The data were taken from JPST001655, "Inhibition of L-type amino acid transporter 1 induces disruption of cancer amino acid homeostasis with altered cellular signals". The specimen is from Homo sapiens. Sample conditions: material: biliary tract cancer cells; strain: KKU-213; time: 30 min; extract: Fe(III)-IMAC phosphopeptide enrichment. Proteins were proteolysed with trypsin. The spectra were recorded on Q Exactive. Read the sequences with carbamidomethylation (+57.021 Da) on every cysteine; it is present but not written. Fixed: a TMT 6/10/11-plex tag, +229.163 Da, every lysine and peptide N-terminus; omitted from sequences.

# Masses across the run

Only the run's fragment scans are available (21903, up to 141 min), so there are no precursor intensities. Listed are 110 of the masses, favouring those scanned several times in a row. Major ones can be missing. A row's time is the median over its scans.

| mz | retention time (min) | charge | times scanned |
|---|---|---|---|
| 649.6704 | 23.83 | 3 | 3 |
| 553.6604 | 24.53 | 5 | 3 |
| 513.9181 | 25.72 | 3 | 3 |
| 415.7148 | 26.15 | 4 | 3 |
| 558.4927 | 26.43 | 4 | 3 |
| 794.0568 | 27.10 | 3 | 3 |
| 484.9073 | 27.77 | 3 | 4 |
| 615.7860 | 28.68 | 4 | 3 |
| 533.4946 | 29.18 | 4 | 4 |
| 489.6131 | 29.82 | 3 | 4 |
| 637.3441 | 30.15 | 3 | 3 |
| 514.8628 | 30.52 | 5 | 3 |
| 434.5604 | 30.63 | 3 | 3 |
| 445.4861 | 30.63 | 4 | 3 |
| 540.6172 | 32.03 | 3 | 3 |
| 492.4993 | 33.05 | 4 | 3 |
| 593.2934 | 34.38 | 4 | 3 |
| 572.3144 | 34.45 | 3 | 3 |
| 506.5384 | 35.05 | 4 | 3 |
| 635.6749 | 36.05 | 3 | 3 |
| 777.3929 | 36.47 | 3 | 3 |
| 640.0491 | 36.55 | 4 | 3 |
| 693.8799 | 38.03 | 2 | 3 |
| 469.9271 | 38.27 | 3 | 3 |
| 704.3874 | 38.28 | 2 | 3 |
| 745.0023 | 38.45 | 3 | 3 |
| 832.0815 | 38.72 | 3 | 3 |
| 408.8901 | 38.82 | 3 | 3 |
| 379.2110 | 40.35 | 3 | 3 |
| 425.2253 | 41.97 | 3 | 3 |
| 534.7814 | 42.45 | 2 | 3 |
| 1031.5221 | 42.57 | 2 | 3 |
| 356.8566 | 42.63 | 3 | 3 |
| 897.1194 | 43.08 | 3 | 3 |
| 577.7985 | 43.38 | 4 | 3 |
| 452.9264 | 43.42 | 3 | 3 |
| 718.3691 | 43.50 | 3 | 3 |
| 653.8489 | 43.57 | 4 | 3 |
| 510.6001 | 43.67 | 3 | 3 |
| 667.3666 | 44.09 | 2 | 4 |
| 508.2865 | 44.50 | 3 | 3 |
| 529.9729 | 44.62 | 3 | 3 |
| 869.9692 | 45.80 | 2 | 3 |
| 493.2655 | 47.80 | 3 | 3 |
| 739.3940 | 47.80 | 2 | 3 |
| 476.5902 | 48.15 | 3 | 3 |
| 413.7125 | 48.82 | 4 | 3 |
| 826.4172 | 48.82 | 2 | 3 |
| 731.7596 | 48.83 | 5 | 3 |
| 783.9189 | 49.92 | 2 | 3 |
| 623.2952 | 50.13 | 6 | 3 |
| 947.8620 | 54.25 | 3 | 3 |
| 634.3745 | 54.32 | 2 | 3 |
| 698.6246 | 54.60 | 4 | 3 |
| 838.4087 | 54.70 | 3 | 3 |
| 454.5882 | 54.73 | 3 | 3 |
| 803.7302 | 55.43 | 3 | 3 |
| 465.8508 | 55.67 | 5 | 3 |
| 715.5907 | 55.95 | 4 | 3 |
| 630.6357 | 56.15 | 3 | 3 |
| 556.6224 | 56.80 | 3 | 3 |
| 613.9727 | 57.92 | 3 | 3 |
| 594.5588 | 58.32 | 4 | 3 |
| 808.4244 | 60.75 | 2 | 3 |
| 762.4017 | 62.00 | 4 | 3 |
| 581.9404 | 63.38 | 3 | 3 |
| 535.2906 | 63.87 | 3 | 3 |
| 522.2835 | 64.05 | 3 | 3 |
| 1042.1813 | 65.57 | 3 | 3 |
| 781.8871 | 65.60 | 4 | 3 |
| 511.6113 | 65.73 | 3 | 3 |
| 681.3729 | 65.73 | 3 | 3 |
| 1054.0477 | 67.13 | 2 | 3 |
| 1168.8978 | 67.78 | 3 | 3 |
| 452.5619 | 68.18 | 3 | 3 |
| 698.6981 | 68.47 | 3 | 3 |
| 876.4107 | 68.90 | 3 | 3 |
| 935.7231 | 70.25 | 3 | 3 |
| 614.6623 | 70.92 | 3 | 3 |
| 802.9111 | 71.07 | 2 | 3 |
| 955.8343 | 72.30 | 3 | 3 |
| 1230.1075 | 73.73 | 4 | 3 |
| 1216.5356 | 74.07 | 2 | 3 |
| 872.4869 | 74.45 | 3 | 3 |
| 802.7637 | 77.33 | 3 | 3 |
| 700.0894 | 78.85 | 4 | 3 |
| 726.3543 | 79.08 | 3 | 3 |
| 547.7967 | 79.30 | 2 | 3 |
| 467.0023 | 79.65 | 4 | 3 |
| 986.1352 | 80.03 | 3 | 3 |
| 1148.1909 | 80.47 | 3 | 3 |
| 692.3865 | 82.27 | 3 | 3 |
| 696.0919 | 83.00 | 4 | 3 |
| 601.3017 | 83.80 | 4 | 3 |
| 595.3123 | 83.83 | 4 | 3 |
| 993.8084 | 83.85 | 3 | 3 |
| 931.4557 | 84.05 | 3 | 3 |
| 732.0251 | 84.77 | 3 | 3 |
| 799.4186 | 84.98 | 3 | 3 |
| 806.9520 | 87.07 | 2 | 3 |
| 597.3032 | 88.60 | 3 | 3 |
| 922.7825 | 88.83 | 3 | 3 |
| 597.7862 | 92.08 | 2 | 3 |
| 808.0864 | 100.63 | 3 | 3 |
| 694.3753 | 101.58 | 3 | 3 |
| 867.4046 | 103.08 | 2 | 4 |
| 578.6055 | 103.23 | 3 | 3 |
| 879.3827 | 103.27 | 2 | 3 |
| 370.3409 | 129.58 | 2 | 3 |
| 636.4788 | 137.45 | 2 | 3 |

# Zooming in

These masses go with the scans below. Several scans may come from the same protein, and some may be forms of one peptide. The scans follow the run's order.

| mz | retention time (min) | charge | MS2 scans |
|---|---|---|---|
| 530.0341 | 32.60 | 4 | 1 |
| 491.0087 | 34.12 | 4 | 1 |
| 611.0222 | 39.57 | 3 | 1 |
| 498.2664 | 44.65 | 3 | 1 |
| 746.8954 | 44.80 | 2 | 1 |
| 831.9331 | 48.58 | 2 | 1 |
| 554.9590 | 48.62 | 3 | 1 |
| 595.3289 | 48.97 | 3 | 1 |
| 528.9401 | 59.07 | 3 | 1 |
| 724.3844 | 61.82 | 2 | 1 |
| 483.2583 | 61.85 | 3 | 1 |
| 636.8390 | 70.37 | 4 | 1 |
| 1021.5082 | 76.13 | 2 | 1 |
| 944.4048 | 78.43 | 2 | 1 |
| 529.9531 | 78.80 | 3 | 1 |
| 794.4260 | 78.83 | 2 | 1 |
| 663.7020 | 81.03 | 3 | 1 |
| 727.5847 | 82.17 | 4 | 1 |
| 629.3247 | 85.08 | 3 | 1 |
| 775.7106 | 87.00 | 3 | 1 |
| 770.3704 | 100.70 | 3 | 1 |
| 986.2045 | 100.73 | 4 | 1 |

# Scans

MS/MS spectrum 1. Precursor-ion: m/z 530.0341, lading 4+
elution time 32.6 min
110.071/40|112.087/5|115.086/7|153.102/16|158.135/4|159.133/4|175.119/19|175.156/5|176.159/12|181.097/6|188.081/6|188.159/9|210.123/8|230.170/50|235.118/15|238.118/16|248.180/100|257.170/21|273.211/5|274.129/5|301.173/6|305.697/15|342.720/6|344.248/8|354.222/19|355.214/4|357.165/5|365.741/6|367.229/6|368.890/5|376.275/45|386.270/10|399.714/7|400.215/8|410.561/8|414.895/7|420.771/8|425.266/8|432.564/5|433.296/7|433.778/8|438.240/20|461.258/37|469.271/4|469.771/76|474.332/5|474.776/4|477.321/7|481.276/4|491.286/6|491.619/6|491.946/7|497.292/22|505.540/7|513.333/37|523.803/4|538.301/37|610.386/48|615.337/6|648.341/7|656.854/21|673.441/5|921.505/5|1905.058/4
ID: RSPRPDHPGT(ph)PPHK - very high, 99%
Fragment annotation: Imm-H at 110.071 | Imm-R-NH3 at 112.087 | tag ion at 230.170 | int. HP at 235.118 | y2^2 at 257.170 | y3^2 at 305.697 | y4^2 at 354.222 | b4-NH3^2 at 355.214 | y1 at 376.275 | b1 at 386.270 | b9^3 at 410.561 | b6-NH3^2 at 461.258 | b6^2 at 469.771 | prec-H3PO4^4 at 505.540 | y2 at 513.333 | b7^2 at 538.301 | y3 at 610.386 | b9^2 at 615.337 | b10-H3PO4^2 at 656.854 | b6-NH3 at 921.505

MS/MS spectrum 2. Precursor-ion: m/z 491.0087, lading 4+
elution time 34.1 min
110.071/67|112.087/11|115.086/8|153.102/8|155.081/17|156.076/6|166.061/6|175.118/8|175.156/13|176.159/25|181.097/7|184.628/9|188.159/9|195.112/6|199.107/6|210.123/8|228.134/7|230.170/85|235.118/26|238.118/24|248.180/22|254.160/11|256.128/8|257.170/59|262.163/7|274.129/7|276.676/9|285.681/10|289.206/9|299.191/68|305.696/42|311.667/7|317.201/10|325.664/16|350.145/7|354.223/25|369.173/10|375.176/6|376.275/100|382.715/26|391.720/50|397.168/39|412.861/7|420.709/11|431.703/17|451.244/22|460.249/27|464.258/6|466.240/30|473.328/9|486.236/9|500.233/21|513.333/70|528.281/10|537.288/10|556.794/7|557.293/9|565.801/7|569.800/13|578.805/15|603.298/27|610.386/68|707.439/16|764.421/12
Compared with scan 1, this peptide measures about 156.10 Da lighter. Shared peaks include that scan's y1, y2, y2^2, y3, y3^2 and y4^2.
ID: S(ph)PRPDHPGTPPHK - very high, 99%
Fragment annotation: Imm-H at 110.071 | Imm-R-NH3 at 112.087 | int. PG at 155.081 | int. TP-H2O at 181.097 | int. PP at 195.112 | int. TP at 199.107 | tag ion at 230.170 | int. HP at 235.118 | int. PGT-H2O at 238.118 | int. PR at 254.160 | int. PGT at 256.128 | y2^2 at 257.170 | b3-H3PO4^2 at 276.676 | y3^2 at 305.696 | b3^2 at 325.664 | int. PDH at 350.145 | y4^2 at 354.223 | a1 at 369.173 | y1 at 376.275 | b5-H3PO4^2 at 382.715 | b1 at 397.168 | b5^2 at 431.703 | b6-H3PO4^2 at 451.244 | int. PRPD at 466.240 | b6^2 at 500.233 | y2 at 513.333 | b8-H3PO4^2 at 528.281 | b9-H3PO4^2 at 578.805 | int. PRPDH at 603.298 | y3 at 610.386 | y4 at 707.439 | b5-H3PO4 at 764.421

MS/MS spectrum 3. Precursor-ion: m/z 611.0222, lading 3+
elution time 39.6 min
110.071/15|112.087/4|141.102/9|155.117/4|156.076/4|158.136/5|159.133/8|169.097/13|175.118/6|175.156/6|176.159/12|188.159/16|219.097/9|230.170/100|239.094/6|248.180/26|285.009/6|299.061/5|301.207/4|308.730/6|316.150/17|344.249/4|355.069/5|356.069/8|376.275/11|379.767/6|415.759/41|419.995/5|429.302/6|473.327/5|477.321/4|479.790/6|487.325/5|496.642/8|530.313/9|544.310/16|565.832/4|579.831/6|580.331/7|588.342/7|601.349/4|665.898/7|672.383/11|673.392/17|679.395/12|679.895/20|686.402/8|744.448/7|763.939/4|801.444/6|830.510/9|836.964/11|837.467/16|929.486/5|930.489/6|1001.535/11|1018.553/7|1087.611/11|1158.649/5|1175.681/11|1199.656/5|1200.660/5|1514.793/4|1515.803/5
ID: GKADGAEAKPAE - very high, 99%
Fragment annotation: y2 at 219.097 | tag ion at 230.170 | y3 at 316.150 | b4^2 at 415.759 | b6^2 at 479.790 | b7^2 at 544.310 | b8^2 at 579.831 | b8^2+i at 580.331 | int. KADG at 601.349 | y5 at 744.448 | y11-H2O^2 at 763.939 | b4 at 830.510 | y8 at 1001.535 | b7 at 1087.611 | b8 at 1158.649

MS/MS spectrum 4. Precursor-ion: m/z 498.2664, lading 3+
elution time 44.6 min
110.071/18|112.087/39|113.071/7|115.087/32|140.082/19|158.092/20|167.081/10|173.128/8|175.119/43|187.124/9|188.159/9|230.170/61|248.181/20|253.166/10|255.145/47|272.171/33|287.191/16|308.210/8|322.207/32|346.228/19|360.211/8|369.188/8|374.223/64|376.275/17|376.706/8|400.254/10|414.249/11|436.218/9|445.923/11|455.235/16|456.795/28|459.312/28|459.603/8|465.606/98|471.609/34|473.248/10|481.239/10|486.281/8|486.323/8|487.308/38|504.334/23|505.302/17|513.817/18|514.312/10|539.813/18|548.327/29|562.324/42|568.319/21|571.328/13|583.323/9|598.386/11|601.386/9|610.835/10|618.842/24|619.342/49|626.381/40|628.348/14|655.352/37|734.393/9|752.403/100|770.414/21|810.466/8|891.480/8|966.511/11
ID: GSIRPSIS(ph)NPR - very high, 99%
Fragment annotation: Imm-R-NH3 at 112.087 | y1-NH3 at 158.092 | y1 at 175.119 | tag ion at 230.170 | y2-NH3 at 255.145 | y2 at 272.171 | b1 at 287.191 | b4^2 at 322.207 | a2 at 346.228 | y3-NH3 at 369.188 | b2 at 374.223 | y7-H3PO4^2 at 376.706 | b6^2 at 414.249 | y4-H3PO4 at 455.235 | a3 at 459.312 | prec-H3PO4^3 at 465.606 | b3 at 487.308 | b8-H3PO4^2 at 505.302 | b9-H3PO4^2 at 562.324 | y5-H3PO4 at 568.319 | b4-NH3 at 626.381 | y6-H3PO4 at 655.352 | y7-H3PO4 at 752.403 | b6-NH3 at 810.466

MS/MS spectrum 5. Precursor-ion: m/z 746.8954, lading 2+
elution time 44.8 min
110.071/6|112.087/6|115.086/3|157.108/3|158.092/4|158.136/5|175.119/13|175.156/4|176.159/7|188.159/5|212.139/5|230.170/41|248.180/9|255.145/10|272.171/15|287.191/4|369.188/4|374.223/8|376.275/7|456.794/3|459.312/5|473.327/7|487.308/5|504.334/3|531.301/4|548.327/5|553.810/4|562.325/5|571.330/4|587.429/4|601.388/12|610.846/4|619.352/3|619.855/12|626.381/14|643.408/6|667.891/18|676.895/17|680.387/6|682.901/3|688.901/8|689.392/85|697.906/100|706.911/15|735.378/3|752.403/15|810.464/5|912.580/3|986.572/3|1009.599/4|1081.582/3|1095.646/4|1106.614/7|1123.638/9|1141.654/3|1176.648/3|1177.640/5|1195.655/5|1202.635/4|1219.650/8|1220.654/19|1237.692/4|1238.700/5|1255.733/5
Same neutral mass as scan 4, in a different charge state and at about the same time. Recurring here: scan 4's b1, b2, b3, y1 and y2.
ID: GSIRPSIS(ph)NPR - moderate, 80%; else GSIRPS(ph)ISNPR - very low, 20%
Fragment annotation for the first candidate: Imm-R-NH3 at 112.087 | y1-H2O at 157.108 | y1-NH3 at 158.092 | y1 at 175.119 | tag ion at 230.170 | y2-NH3 at 255.145 | y2 at 272.171 | b1 at 287.191 | y3-NH3 at 369.188 | b2 at 374.223 | a3 at 459.312 | b3 at 487.308 | b9-H3PO4^2 at 562.325 | b10-H3PO4^2 at 610.846 | b4-NH3 at 626.381 | b4 at 643.408 | prec-H3PO4^2 at 697.906 | y7-H3PO4 at 752.403 | b6-NH3 at 810.464 | b8-H3PO4 at 1009.599 | b9-H3PO4 at 1123.638

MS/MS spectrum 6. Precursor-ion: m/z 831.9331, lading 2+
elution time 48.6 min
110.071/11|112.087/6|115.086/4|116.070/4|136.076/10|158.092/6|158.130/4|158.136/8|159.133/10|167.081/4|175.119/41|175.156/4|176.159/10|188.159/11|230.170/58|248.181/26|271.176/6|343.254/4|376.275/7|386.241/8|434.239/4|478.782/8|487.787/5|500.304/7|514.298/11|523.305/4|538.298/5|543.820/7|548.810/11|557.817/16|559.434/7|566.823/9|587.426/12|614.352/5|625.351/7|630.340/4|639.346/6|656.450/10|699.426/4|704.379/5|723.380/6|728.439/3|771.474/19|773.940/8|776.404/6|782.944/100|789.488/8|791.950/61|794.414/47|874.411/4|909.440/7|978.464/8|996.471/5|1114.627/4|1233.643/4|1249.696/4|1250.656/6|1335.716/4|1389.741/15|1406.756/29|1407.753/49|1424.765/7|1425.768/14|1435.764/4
ID: KS(ph)DANASYLR - very high, 99%
Fragment annotation: Imm-R-NH3 at 112.087 | Imm-Y at 136.076 | y1-NH3 at 158.092 | y1 at 175.119 | tag ion at 230.170 | y2-NH3 at 271.176 | y3-NH3 at 434.239 | b5-H3PO4^2 at 478.782 | b6-H3PO4^2 at 514.298 | y4 at 538.298 | b7-H3PO4^2 at 557.817 | a1 at 559.434 | b1 at 587.426 | b8-H3PO4^2 at 639.346 | b2-H3PO4 at 656.450 | y6 at 723.380 | b3-H3PO4 at 771.474 | y7-H2O at 776.404 | prec-H3PO4^2 at 782.944 | y7 at 794.414 | y8 at 909.440 | y9-H3PO4 at 978.464 | b7-H3PO4 at 1114.627

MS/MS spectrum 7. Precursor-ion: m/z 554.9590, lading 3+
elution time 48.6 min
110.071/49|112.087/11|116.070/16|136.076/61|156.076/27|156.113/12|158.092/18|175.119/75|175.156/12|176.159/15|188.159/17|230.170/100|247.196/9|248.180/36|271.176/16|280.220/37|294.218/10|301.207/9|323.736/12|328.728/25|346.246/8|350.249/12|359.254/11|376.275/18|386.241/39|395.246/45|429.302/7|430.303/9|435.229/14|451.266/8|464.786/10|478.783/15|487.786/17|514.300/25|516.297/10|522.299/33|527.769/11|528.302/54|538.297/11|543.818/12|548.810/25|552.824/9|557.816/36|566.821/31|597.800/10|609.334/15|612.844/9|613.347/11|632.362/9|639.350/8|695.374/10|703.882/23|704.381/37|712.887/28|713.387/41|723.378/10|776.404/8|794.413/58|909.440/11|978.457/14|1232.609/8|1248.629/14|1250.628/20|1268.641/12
The same neutral mass as scan 6, in a different charge state and at about the same time. Recurring here: that scan's y1, y4, y6, y7 and y8.
ID: KS(ph)DANASYLR - very high, 99%
Fragment annotation: Imm-R-NH3 at 112.087 | Imm-Y at 136.076 | y1-NH3 at 158.092 | y1 at 175.119 | tag ion at 230.170 | y2-NH3 at 271.176 | b1^2 at 294.218 | b2-H3PO4^2 at 328.728 | b3-H3PO4^2 at 386.241 | b3^2 at 435.229 | y3 at 451.266 | b5-H3PO4^2 at 478.783 | b6-H3PO4^2 at 514.300 | prec-H3PO4^3 at 522.299 | b5^2 at 527.769 | y4 at 538.297 | b7-H3PO4^2 at 557.816 | b7-H2O^2 at 597.800 | y5 at 609.334 | b8-H3PO4^2 at 639.350 | y6 at 723.378 | y7-H2O at 776.404 | y7 at 794.413 | y8 at 909.440 | y9-H3PO4 at 978.457

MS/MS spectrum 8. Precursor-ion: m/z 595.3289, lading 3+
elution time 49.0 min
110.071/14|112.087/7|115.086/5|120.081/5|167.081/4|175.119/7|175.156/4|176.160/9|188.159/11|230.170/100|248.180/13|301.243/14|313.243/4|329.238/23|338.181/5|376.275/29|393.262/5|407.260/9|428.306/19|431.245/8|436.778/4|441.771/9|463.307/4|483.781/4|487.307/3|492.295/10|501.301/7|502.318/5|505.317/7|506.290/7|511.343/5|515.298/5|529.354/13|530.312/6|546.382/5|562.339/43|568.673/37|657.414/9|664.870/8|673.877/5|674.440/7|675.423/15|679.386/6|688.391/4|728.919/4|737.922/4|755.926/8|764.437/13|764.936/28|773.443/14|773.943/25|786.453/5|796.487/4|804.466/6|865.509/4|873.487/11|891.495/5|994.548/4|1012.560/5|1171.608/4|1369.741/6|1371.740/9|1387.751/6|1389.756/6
ID: VVTQRS(ph)EIGEK - very high, 99%
Fragment annotation: Imm-R-NH3 at 112.087 | tag ion at 230.170 | a1 at 301.243 | b1 at 329.238 | y1 at 376.275 | b5^2 at 407.260 | b2 at 428.306 | b6-H3PO4^2 at 441.771 | y2-H2O at 487.307 | y2 at 505.317 | b7-H3PO4^2 at 506.290 | b3-H2O at 511.343 | y7-H3PO4^2 at 515.298 | b3 at 529.354 | y3 at 562.339 | b4 at 657.414 | y4 at 675.423 | y10-H3PO4^2 at 679.386 | y5-H2O at 786.453 | b5-NH3 at 796.487 | y5 at 804.466 | y6-H3PO4 at 873.487

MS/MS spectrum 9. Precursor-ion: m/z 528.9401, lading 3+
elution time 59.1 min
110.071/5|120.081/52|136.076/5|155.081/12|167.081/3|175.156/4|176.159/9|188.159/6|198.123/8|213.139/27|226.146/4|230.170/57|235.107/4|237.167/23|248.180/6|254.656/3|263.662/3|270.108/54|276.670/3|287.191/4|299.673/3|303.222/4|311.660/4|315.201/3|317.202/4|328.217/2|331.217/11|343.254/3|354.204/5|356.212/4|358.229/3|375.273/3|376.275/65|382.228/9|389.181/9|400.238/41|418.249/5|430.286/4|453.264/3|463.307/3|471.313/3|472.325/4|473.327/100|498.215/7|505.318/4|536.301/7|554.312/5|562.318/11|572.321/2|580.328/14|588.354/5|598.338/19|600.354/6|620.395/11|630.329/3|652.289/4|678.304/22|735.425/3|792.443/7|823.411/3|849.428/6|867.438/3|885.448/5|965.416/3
ID: TS(ph)PTPGDFPK - high, 90%; else TSPT(ph)PGDFPK - very low, 5%
Fragment annotation for the first candidate: Imm-F at 120.081 | int. PG at 155.081 | tag ion at 230.170 | y2^2 at 237.167 | int. PGD at 270.108 | a1 at 303.222 | b1 at 331.217 | y1 at 376.275 | b2-H3PO4 at 400.238 | y2 at 473.327 | b2 at 498.215 | b4-H3PO4 at 598.338 | y3 at 620.395 | b4-H2O at 678.304 | y4 at 735.425 | y5 at 792.443 | b7-H3PO4 at 867.438 | b7 at 965.416

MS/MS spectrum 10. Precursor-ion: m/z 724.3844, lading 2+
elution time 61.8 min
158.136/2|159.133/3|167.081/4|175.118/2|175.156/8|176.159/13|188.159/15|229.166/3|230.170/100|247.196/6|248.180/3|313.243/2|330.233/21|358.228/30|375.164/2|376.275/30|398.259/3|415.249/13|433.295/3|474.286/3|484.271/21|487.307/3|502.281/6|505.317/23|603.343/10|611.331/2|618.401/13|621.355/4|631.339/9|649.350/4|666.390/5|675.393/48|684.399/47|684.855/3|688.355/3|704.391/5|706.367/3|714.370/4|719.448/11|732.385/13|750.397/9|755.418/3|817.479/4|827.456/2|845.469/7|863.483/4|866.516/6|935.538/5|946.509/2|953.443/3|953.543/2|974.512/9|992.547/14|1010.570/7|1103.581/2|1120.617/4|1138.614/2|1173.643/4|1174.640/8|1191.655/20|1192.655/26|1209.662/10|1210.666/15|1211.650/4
ID: QGS(ph)FTIEK - high, 90%; else QGSFT(ph)IEK - very low, 10%
Fragment annotation for the first candidate: tag ion at 230.170 | a1 at 330.233 | b1 at 358.228 | y1 at 376.275 | b2 at 415.249 | b3-H3PO4 at 484.271 | y2-H2O at 487.307 | y2 at 505.317 | y3 at 618.401 | b4-H3PO4 at 631.339 | prec-H3PO4^2 at 675.393 | y4 at 719.448 | b5-H3PO4 at 732.385 | b6-H3PO4 at 845.469 | y5 at 866.516 | y6-H3PO4 at 935.538 | b7-H3PO4 at 974.512

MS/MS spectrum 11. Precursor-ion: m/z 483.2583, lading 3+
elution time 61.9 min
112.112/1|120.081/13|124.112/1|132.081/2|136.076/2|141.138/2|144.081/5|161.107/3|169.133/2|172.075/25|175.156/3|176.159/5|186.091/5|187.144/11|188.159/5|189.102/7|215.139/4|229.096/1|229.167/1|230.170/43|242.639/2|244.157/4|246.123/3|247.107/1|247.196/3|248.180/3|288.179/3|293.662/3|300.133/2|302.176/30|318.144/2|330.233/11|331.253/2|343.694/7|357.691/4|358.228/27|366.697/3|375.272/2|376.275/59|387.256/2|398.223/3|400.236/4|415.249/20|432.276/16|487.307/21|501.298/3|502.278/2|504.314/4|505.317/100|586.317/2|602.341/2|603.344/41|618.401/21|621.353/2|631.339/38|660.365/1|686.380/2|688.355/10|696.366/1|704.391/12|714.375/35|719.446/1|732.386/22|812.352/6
The same neutral mass as scan 10, at another charge and at about the same time. The peaks in common include that scan's b1, b2, y1, y2, y3 and y4.
ID: QGS(ph)FTIEK - very high, 98%
Fragment annotation: Imm-F at 120.081 | int. TI-CO at 187.144 | int. TI at 215.139 | tag ion at 230.170 | y2-H2O^2 at 244.157 | a1 at 330.233 | b1 at 358.228 | y1 at 376.275 | a2 at 387.256 | b2-NH3 at 398.223 | b2 at 415.249 | y2-H2O at 487.307 | y2 at 505.317 | y3 at 618.401 | b4-H3PO4 at 631.339 | y4 at 719.446 | b5-H3PO4 at 732.386 | b5-H2O at 812.352

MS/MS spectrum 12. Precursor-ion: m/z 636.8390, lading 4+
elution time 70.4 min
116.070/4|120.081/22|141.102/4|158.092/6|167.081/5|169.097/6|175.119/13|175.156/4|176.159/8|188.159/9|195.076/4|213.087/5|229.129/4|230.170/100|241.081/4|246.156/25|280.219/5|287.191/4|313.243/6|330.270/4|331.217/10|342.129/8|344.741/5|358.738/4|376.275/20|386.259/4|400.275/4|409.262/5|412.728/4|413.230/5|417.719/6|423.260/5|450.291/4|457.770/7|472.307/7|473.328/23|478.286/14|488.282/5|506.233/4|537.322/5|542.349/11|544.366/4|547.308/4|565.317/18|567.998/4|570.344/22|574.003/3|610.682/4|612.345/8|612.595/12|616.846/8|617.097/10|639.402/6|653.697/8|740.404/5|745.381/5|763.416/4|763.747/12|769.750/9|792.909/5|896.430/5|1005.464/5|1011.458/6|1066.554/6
ID: KEES(ph)LGKMEQELEAR - very high, 99%
Fragment annotation: y1-NH3 at 158.092 | y1 at 175.119 | y2-NH3 at 229.129 | tag ion at 230.170 | y2 at 246.156 | b2^2 at 358.738 | b3^2 at 423.260 | b4-H3PO4^2 at 457.770 | y4 at 488.282 | prec-H3PO4^4 at 612.345 | prec-H3PO4^4+i at 612.595 | y6 at 745.381 | y8 at 1005.464

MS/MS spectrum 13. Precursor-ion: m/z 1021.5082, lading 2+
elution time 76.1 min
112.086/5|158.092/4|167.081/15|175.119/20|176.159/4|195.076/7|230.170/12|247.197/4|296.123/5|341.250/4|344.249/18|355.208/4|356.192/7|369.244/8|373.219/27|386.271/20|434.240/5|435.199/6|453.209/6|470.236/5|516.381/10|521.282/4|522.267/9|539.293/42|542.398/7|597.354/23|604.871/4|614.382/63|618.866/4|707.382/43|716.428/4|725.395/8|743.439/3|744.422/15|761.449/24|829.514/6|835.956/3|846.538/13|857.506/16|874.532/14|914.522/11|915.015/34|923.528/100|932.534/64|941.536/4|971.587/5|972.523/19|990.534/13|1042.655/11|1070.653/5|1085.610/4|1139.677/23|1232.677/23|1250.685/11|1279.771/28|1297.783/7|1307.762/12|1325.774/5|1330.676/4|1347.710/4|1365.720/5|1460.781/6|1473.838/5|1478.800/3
ID: RIDFIPVS(ph)PAPS(ph)PTR - very high, 99%
Fragment annotation: Imm-R-NH3 at 112.086 | y1-NH3 at 158.092 | y1 at 175.119 | tag ion at 230.170 | y3-H2O at 355.208 | y3-NH3 at 356.192 | y3 at 373.219 | b1 at 386.271 | y5-H3PO4 at 539.293 | b3-NH3 at 597.354 | b3 at 614.382 | b9-H3PO4^2 at 618.866 | y7-H3PO4 at 707.382 | b4-H2O at 743.439 | b4-NH3 at 744.422 | b4 at 761.449 | a5 at 846.538 | b5-NH3 at 857.506 | b5 at 874.532 | b6 at 971.587 | prec-H3PO4^2 at 972.523 | a7 at 1042.655 | b7 at 1070.653 | b8-H3PO4 at 1139.677 | b10-H3PO4 at 1307.762

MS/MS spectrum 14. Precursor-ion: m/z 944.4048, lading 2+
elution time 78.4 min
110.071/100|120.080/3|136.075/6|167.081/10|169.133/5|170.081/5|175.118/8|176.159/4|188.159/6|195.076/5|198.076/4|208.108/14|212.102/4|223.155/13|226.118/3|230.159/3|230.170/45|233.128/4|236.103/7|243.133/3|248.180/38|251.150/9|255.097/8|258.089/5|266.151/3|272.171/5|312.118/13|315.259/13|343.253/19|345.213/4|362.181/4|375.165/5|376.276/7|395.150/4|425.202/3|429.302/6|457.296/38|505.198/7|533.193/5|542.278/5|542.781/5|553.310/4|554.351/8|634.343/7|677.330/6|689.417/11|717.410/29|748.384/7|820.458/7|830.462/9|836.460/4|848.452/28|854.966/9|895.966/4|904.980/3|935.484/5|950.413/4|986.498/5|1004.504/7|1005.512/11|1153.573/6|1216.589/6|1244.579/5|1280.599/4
ID: not identified

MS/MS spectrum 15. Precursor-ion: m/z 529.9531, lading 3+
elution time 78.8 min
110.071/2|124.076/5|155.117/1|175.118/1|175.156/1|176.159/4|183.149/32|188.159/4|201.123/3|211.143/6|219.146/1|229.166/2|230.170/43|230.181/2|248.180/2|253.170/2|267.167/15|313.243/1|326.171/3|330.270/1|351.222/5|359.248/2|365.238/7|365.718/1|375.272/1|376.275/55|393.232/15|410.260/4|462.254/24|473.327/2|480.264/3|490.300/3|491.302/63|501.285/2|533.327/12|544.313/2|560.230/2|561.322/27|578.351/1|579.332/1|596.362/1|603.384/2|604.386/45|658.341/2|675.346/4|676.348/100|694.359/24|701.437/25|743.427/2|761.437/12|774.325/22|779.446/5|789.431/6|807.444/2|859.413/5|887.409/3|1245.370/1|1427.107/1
ID: YS(ph)VDIPLDK - very high, 99%
Fragment annotation: int. IP-CO at 183.149 | int. IP at 211.143 | tag ion at 230.170 | int. DIP at 326.171 | y4^2 at 351.222 | y1-NH3 at 359.248 | a1 at 365.238 | y1 at 376.275 | b1 at 393.232 | b2-H3PO4 at 462.254 | y2 at 491.302 | b2 at 560.230 | b3-H3PO4 at 561.322 | y3 at 604.386 | b4-H3PO4 at 676.348 | y4 at 701.437 | b4 at 774.325 | b5-H3PO4 at 789.431 | a5 at 859.413 | b5 at 887.409

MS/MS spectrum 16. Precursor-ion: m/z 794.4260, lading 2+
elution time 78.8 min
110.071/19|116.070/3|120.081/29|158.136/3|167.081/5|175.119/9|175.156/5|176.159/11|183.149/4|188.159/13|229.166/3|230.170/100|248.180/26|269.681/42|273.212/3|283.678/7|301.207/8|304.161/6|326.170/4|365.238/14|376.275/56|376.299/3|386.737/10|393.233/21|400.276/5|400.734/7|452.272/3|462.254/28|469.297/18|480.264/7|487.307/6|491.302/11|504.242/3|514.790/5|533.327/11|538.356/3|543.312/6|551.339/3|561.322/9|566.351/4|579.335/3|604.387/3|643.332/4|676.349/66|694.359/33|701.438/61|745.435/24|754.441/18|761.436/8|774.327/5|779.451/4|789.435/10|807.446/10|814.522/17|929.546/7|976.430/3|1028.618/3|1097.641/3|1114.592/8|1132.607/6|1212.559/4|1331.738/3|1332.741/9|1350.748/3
The same neutral mass as scan 15, in a different charge state and at about the same time. The peaks in common include scan 15's b1, b4, y1, y2, y3 and y4.
ID: YS(ph)VDIPLDK - very high, 99%
Fragment annotation: tag ion at 230.170 | int. DIP at 326.170 | a1 at 365.238 | y1 at 376.275 | b1 at 393.233 | b2-H3PO4 at 462.254 | y2 at 491.302 | b3-H3PO4 at 561.322 | y3 at 604.387 | b4-H3PO4 at 676.349 | y4 at 701.438 | prec-H3PO4^2 at 745.435 | b4 at 774.327 | b5-H3PO4 at 789.435 | y5 at 814.522 | y6 at 929.546 | y7 at 1028.618 | y8-H3PO4 at 1097.641 | b8-H3PO4 at 1114.592

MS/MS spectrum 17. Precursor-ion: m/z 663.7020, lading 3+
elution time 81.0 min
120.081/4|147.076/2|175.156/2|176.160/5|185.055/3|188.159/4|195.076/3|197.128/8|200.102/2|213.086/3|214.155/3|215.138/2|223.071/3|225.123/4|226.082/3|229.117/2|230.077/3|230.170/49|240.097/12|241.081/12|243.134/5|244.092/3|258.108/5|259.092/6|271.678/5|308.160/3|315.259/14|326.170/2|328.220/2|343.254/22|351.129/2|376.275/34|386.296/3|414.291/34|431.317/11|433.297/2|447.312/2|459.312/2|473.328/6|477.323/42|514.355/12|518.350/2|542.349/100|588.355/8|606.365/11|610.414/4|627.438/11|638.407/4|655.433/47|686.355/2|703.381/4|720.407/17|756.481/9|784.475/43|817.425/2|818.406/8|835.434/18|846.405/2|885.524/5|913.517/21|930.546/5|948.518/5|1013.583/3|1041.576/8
ID: IAQLEEQLDNETK - very high, 99%
Fragment annotation: int. AQ at 200.102 | int. LE-CO at 215.138 | int. LE-H2O at 225.123 | int. NE-H2O at 226.082 | int. LD at 229.117 | int. DN at 230.077 | tag ion at 230.170 | int. EQ-H2O at 240.097 | int. EE-H2O at 241.081 | int. LE at 243.134 | int. NE at 244.092 | int. EQ at 258.108 | int. EE at 259.092 | a1 at 315.259 | b1 at 343.254 | y1 at 376.275 | a2 at 386.296 | b2 at 414.291 | y2-H2O at 459.312 | y2 at 477.323 | a3 at 514.355 | b3 at 542.349 | y3-H2O at 588.355 | y3 at 606.365 | a4 at 627.438 | b4-NH3 at 638.407 | b4 at 655.433 | y4-NH3 at 703.381 | y4 at 720.407 | a5 at 756.481 | b5 at 784.475 | y5-H2O at 817.425 | y5-NH3 at 818.406 | y5 at 835.434 | a6 at 885.524 | b6 at 913.517 | y6 at 948.518 | a7 at 1013.583 | b7 at 1041.576

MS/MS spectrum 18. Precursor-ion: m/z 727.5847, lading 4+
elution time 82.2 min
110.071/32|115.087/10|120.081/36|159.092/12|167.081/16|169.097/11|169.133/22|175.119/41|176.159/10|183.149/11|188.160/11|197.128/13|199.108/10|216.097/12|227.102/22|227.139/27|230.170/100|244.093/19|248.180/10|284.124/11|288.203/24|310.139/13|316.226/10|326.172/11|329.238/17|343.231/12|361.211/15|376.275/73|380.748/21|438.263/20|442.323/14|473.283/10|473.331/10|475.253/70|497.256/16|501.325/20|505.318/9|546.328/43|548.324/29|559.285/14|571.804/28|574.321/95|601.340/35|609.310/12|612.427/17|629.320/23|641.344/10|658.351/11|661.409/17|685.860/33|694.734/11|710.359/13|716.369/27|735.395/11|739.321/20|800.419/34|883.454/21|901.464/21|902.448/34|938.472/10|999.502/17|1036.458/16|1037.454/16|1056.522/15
ID: MNVPETM(ox)N(deam)EVLDMS(ph)DDEVRK - low, 45%; else MNVPETMNEVLDM(ox)S(ph)DDEVRK isolated at M+1 - very low, 30%; else MNVPETM(ox)NEVLDMS(ph)DDEVRK isolated at M+1 - very low, 10%
Fragment annotation for the first candidate: tag ion at 230.170 | y3^2 at 316.226 | int. VPE at 326.172 | b1 at 361.211 | y1 at 376.275 | y4^2 at 380.748 | y5^2 at 438.263 | b2 at 475.253 | a3 at 546.328 | b3 at 574.321 | b5 at 800.419 | b6-H2O at 883.454 | b6 at 901.464

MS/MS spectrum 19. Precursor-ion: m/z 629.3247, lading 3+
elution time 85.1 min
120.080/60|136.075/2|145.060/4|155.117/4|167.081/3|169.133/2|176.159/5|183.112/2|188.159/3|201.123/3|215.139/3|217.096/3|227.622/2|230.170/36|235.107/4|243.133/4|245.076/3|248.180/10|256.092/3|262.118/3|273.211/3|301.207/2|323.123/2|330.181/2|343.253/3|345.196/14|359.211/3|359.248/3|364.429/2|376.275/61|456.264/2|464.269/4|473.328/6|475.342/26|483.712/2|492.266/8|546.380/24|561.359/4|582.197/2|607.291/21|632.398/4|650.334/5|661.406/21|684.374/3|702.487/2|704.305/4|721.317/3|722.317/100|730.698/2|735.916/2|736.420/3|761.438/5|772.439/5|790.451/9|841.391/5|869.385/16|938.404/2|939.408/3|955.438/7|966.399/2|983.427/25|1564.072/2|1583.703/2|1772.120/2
ID: DFDDFNLEDAVK - very high, 99%
Fragment annotation: Imm-F at 120.080 | int. LE-CO at 215.139 | tag ion at 230.170 | int. LE at 243.133 | int. ED at 245.076 | int. FN at 262.118 | b1 at 345.196 | y1-NH3 at 359.248 | y1 at 376.275 | a2 at 464.269 | y2 at 475.342 | b2 at 492.266 | y3 at 546.380 | b3 at 607.291 | y4 at 661.406 | b4-H2O at 704.305 | b4 at 722.317 | y5-H2O at 772.439 | y5 at 790.451 | a5 at 841.391 | b5 at 869.385 | a6 at 955.438 | b6-NH3 at 966.399 | b6 at 983.427

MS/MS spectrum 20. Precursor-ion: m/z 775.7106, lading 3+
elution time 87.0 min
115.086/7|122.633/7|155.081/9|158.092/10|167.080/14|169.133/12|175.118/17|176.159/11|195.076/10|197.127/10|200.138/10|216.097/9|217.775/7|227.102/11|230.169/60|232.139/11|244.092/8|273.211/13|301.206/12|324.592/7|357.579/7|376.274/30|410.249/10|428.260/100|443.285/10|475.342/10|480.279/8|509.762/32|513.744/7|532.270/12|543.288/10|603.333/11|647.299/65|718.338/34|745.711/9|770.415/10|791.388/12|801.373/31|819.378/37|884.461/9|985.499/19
ID: ACADATLS(ph)QITNNIDPVGR - high, 95%
Fragment annotation: y1-NH3 at 158.092 | int. PV-CO at 169.133 | y1 at 175.118 | int. PV at 197.127 | int. TN at 216.097 | tag ion at 230.169 | y2 at 232.139 | a1 at 273.211 | b1 at 301.206 | y4-H2O at 410.249 | y4 at 428.260 | b3 at 532.270 | y5 at 543.288 | b4 at 647.299 | b5 at 718.338 | y7 at 770.415 | a6 at 791.388 | b6-H2O at 801.373 | b6 at 819.378 | y8 at 884.461 | y9 at 985.499

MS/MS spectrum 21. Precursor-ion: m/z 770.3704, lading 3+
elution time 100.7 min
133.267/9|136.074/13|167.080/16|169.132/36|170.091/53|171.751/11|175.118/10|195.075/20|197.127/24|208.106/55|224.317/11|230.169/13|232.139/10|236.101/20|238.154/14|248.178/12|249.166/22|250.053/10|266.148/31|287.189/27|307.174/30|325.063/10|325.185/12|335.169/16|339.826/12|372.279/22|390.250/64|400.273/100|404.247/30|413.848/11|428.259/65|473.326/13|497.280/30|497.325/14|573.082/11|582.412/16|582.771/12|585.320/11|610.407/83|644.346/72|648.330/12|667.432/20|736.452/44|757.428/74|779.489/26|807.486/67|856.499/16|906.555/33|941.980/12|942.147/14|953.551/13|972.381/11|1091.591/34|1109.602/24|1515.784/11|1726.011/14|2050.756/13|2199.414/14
ID: GLPLGS(ph)AVSS(ph)PVLFS(ph)PVGR - high, 85%; else GLPLGS(ph)AVS(ph)SPVLFS(ph)PVGR - very low, 15%
Fragment annotation for the first candidate: int. PV-CO at 169.132 | y1 at 175.118 | int. PV at 197.127 | tag ion at 230.169 | y2 at 232.139 | b1 at 287.189 | a2 at 372.279 | b2 at 400.273 | y4 at 428.259 | y5-H3PO4 at 497.280 | b3 at 497.325 | a4 at 582.412 | b4 at 610.407 | y6-H3PO4 at 644.346 | b5 at 667.432 | b6-H3PO4 at 736.452 | y7-H3PO4 at 757.428 | b7-H3PO4 at 807.486 | y8-H3PO4 at 856.499 | b8-H3PO4 at 906.555 | y9-H3PO4 at 953.551

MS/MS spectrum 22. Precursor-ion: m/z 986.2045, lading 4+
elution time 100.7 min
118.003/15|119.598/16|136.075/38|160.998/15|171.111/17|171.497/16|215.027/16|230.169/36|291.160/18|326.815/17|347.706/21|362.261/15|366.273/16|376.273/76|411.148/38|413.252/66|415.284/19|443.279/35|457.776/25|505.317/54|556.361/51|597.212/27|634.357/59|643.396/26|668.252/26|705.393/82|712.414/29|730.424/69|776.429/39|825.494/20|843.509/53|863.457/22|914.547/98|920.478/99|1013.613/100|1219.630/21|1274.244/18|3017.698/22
ID: NVLSSLAVYAEDS(ph)EPES(ph)DGEAGIEAVGSAAEEK - very low, 35%; else NVLSSLAVY(ph)AEDS(ph)EPESDGEAGIEAVGSAAEEK - very low, 25%; else NVLSSLAVY(ph)AEDSEPES(ph)DGEAGIEAVGSAAEEK - very low, 25%
Fragment annotation for the first candidate: Imm-Y at 136.075 | int. AV at 171.111 | tag ion at 230.169 | y1 at 376.273 | a2 at 415.284 | b2 at 443.279 | y2 at 505.317 | b3 at 556.361 | y3 at 634.357 | b4 at 643.396 | y4 at 705.393 | b5-H2O at 712.414 | b5 at 730.424 | y5 at 776.429 | b6-H2O at 825.494 | b6 at 843.509 | y6 at 863.457 | b7 at 914.547 | y7 at 920.478 | b8 at 1013.613 | y10 at 1219.630

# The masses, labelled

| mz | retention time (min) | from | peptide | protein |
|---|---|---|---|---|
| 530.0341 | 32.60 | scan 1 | RSPRPDHPGT(ph)PPHK | WEE1 |
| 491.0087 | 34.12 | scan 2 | S(ph)PRPDHPGTPPHK | WEE1 |
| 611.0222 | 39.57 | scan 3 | GKADGAEAKPAE | MYH9 |
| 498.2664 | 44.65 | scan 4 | GSIRPSIS(ph)NPR | GOLGA1 |
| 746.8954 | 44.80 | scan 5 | GSIRPSIS(ph)NPR (site uncertain) | GOLGA1 |
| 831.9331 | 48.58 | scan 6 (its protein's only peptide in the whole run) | KS(ph)DANASYLR | ANK3 (rests on one peptide) |
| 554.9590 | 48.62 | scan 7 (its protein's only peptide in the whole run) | KS(ph)DANASYLR | ANK3 (rests on one peptide) |
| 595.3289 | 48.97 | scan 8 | VVTQRS(ph)EIGEK | CEP170 |
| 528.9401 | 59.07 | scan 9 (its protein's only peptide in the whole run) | TS(ph)PTPGDFPK (site uncertain) | TBC1D2B (rests on one peptide) |
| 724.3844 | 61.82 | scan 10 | QGS(ph)FTIEK (site uncertain) | CEP170 |
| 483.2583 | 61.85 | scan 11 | QGS(ph)FTIEK | CEP170 |
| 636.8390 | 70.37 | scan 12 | KEES(ph)LGKMEQELEAR | GOLGA1 |
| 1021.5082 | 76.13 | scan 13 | RIDFIPVS(ph)PAPS(ph)PTR | PABIR1 |
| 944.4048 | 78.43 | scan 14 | not assigned | - |
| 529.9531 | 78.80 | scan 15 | YS(ph)VDIPLDK | RPL27 |
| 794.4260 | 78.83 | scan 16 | YS(ph)VDIPLDK | RPL27 |
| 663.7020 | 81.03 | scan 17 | IAQLEEQLDNETK | MYH9 |
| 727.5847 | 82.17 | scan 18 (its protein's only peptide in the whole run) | MNVPETM(ox)N(deam)EVLDMS(ph)DDEVRK (modification uncertain) | ANK3 (rests on one peptide) |
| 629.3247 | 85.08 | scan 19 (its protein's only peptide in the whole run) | DFDDFNLEDAVK | CD99L2 (rests on one peptide) |
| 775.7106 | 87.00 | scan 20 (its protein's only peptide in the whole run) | ACADATLS(ph)QITNNIDPVGR | GNB1 (rests on one peptide) |
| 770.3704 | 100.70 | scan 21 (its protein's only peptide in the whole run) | GLPLGS(ph)AVSS(ph)PVLFS(ph)PVGR (site uncertain) | NUP133 (rests on one peptide) |
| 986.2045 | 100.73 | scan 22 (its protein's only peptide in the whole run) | NVLSSLAVYAEDS(ph)EPES(ph)DGEAGIEAVGSAAEEK (site uncertain) | SAP30BP (rests on one peptide) |

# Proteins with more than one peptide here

- Scans 1 and 2: 2 peptides of Wee1-like protein kinase (WEE1, P30291). These scans cover residues 164-177 of its 646 residues.
- Scans 3 and 17: 2 peptides of Myosin-9 (MYH9, P35579). These scans cover residues 1816-1828 and 1949-1960 of its 1960 residues.
- Scans 4, 5 and 12: 2 peptides of Golgin subfamily A member 1 (GOLGA1, Q92805). These scans cover residues 191-205 and 753-763 of its 767 residues.
- Scans 6, 7 and 18: 2 peptides of Ankyrin-3 (ANK3, Q12955). These scans cover residues 38-47 and 834-853 of its 4377 residues.
- Scans 8, 10 and 11: 2 peptides of Centrosomal protein of 170 kDa (CEP170, Q5SW79). These scans cover residues 662-672 and 836-843 of its 1584 residues.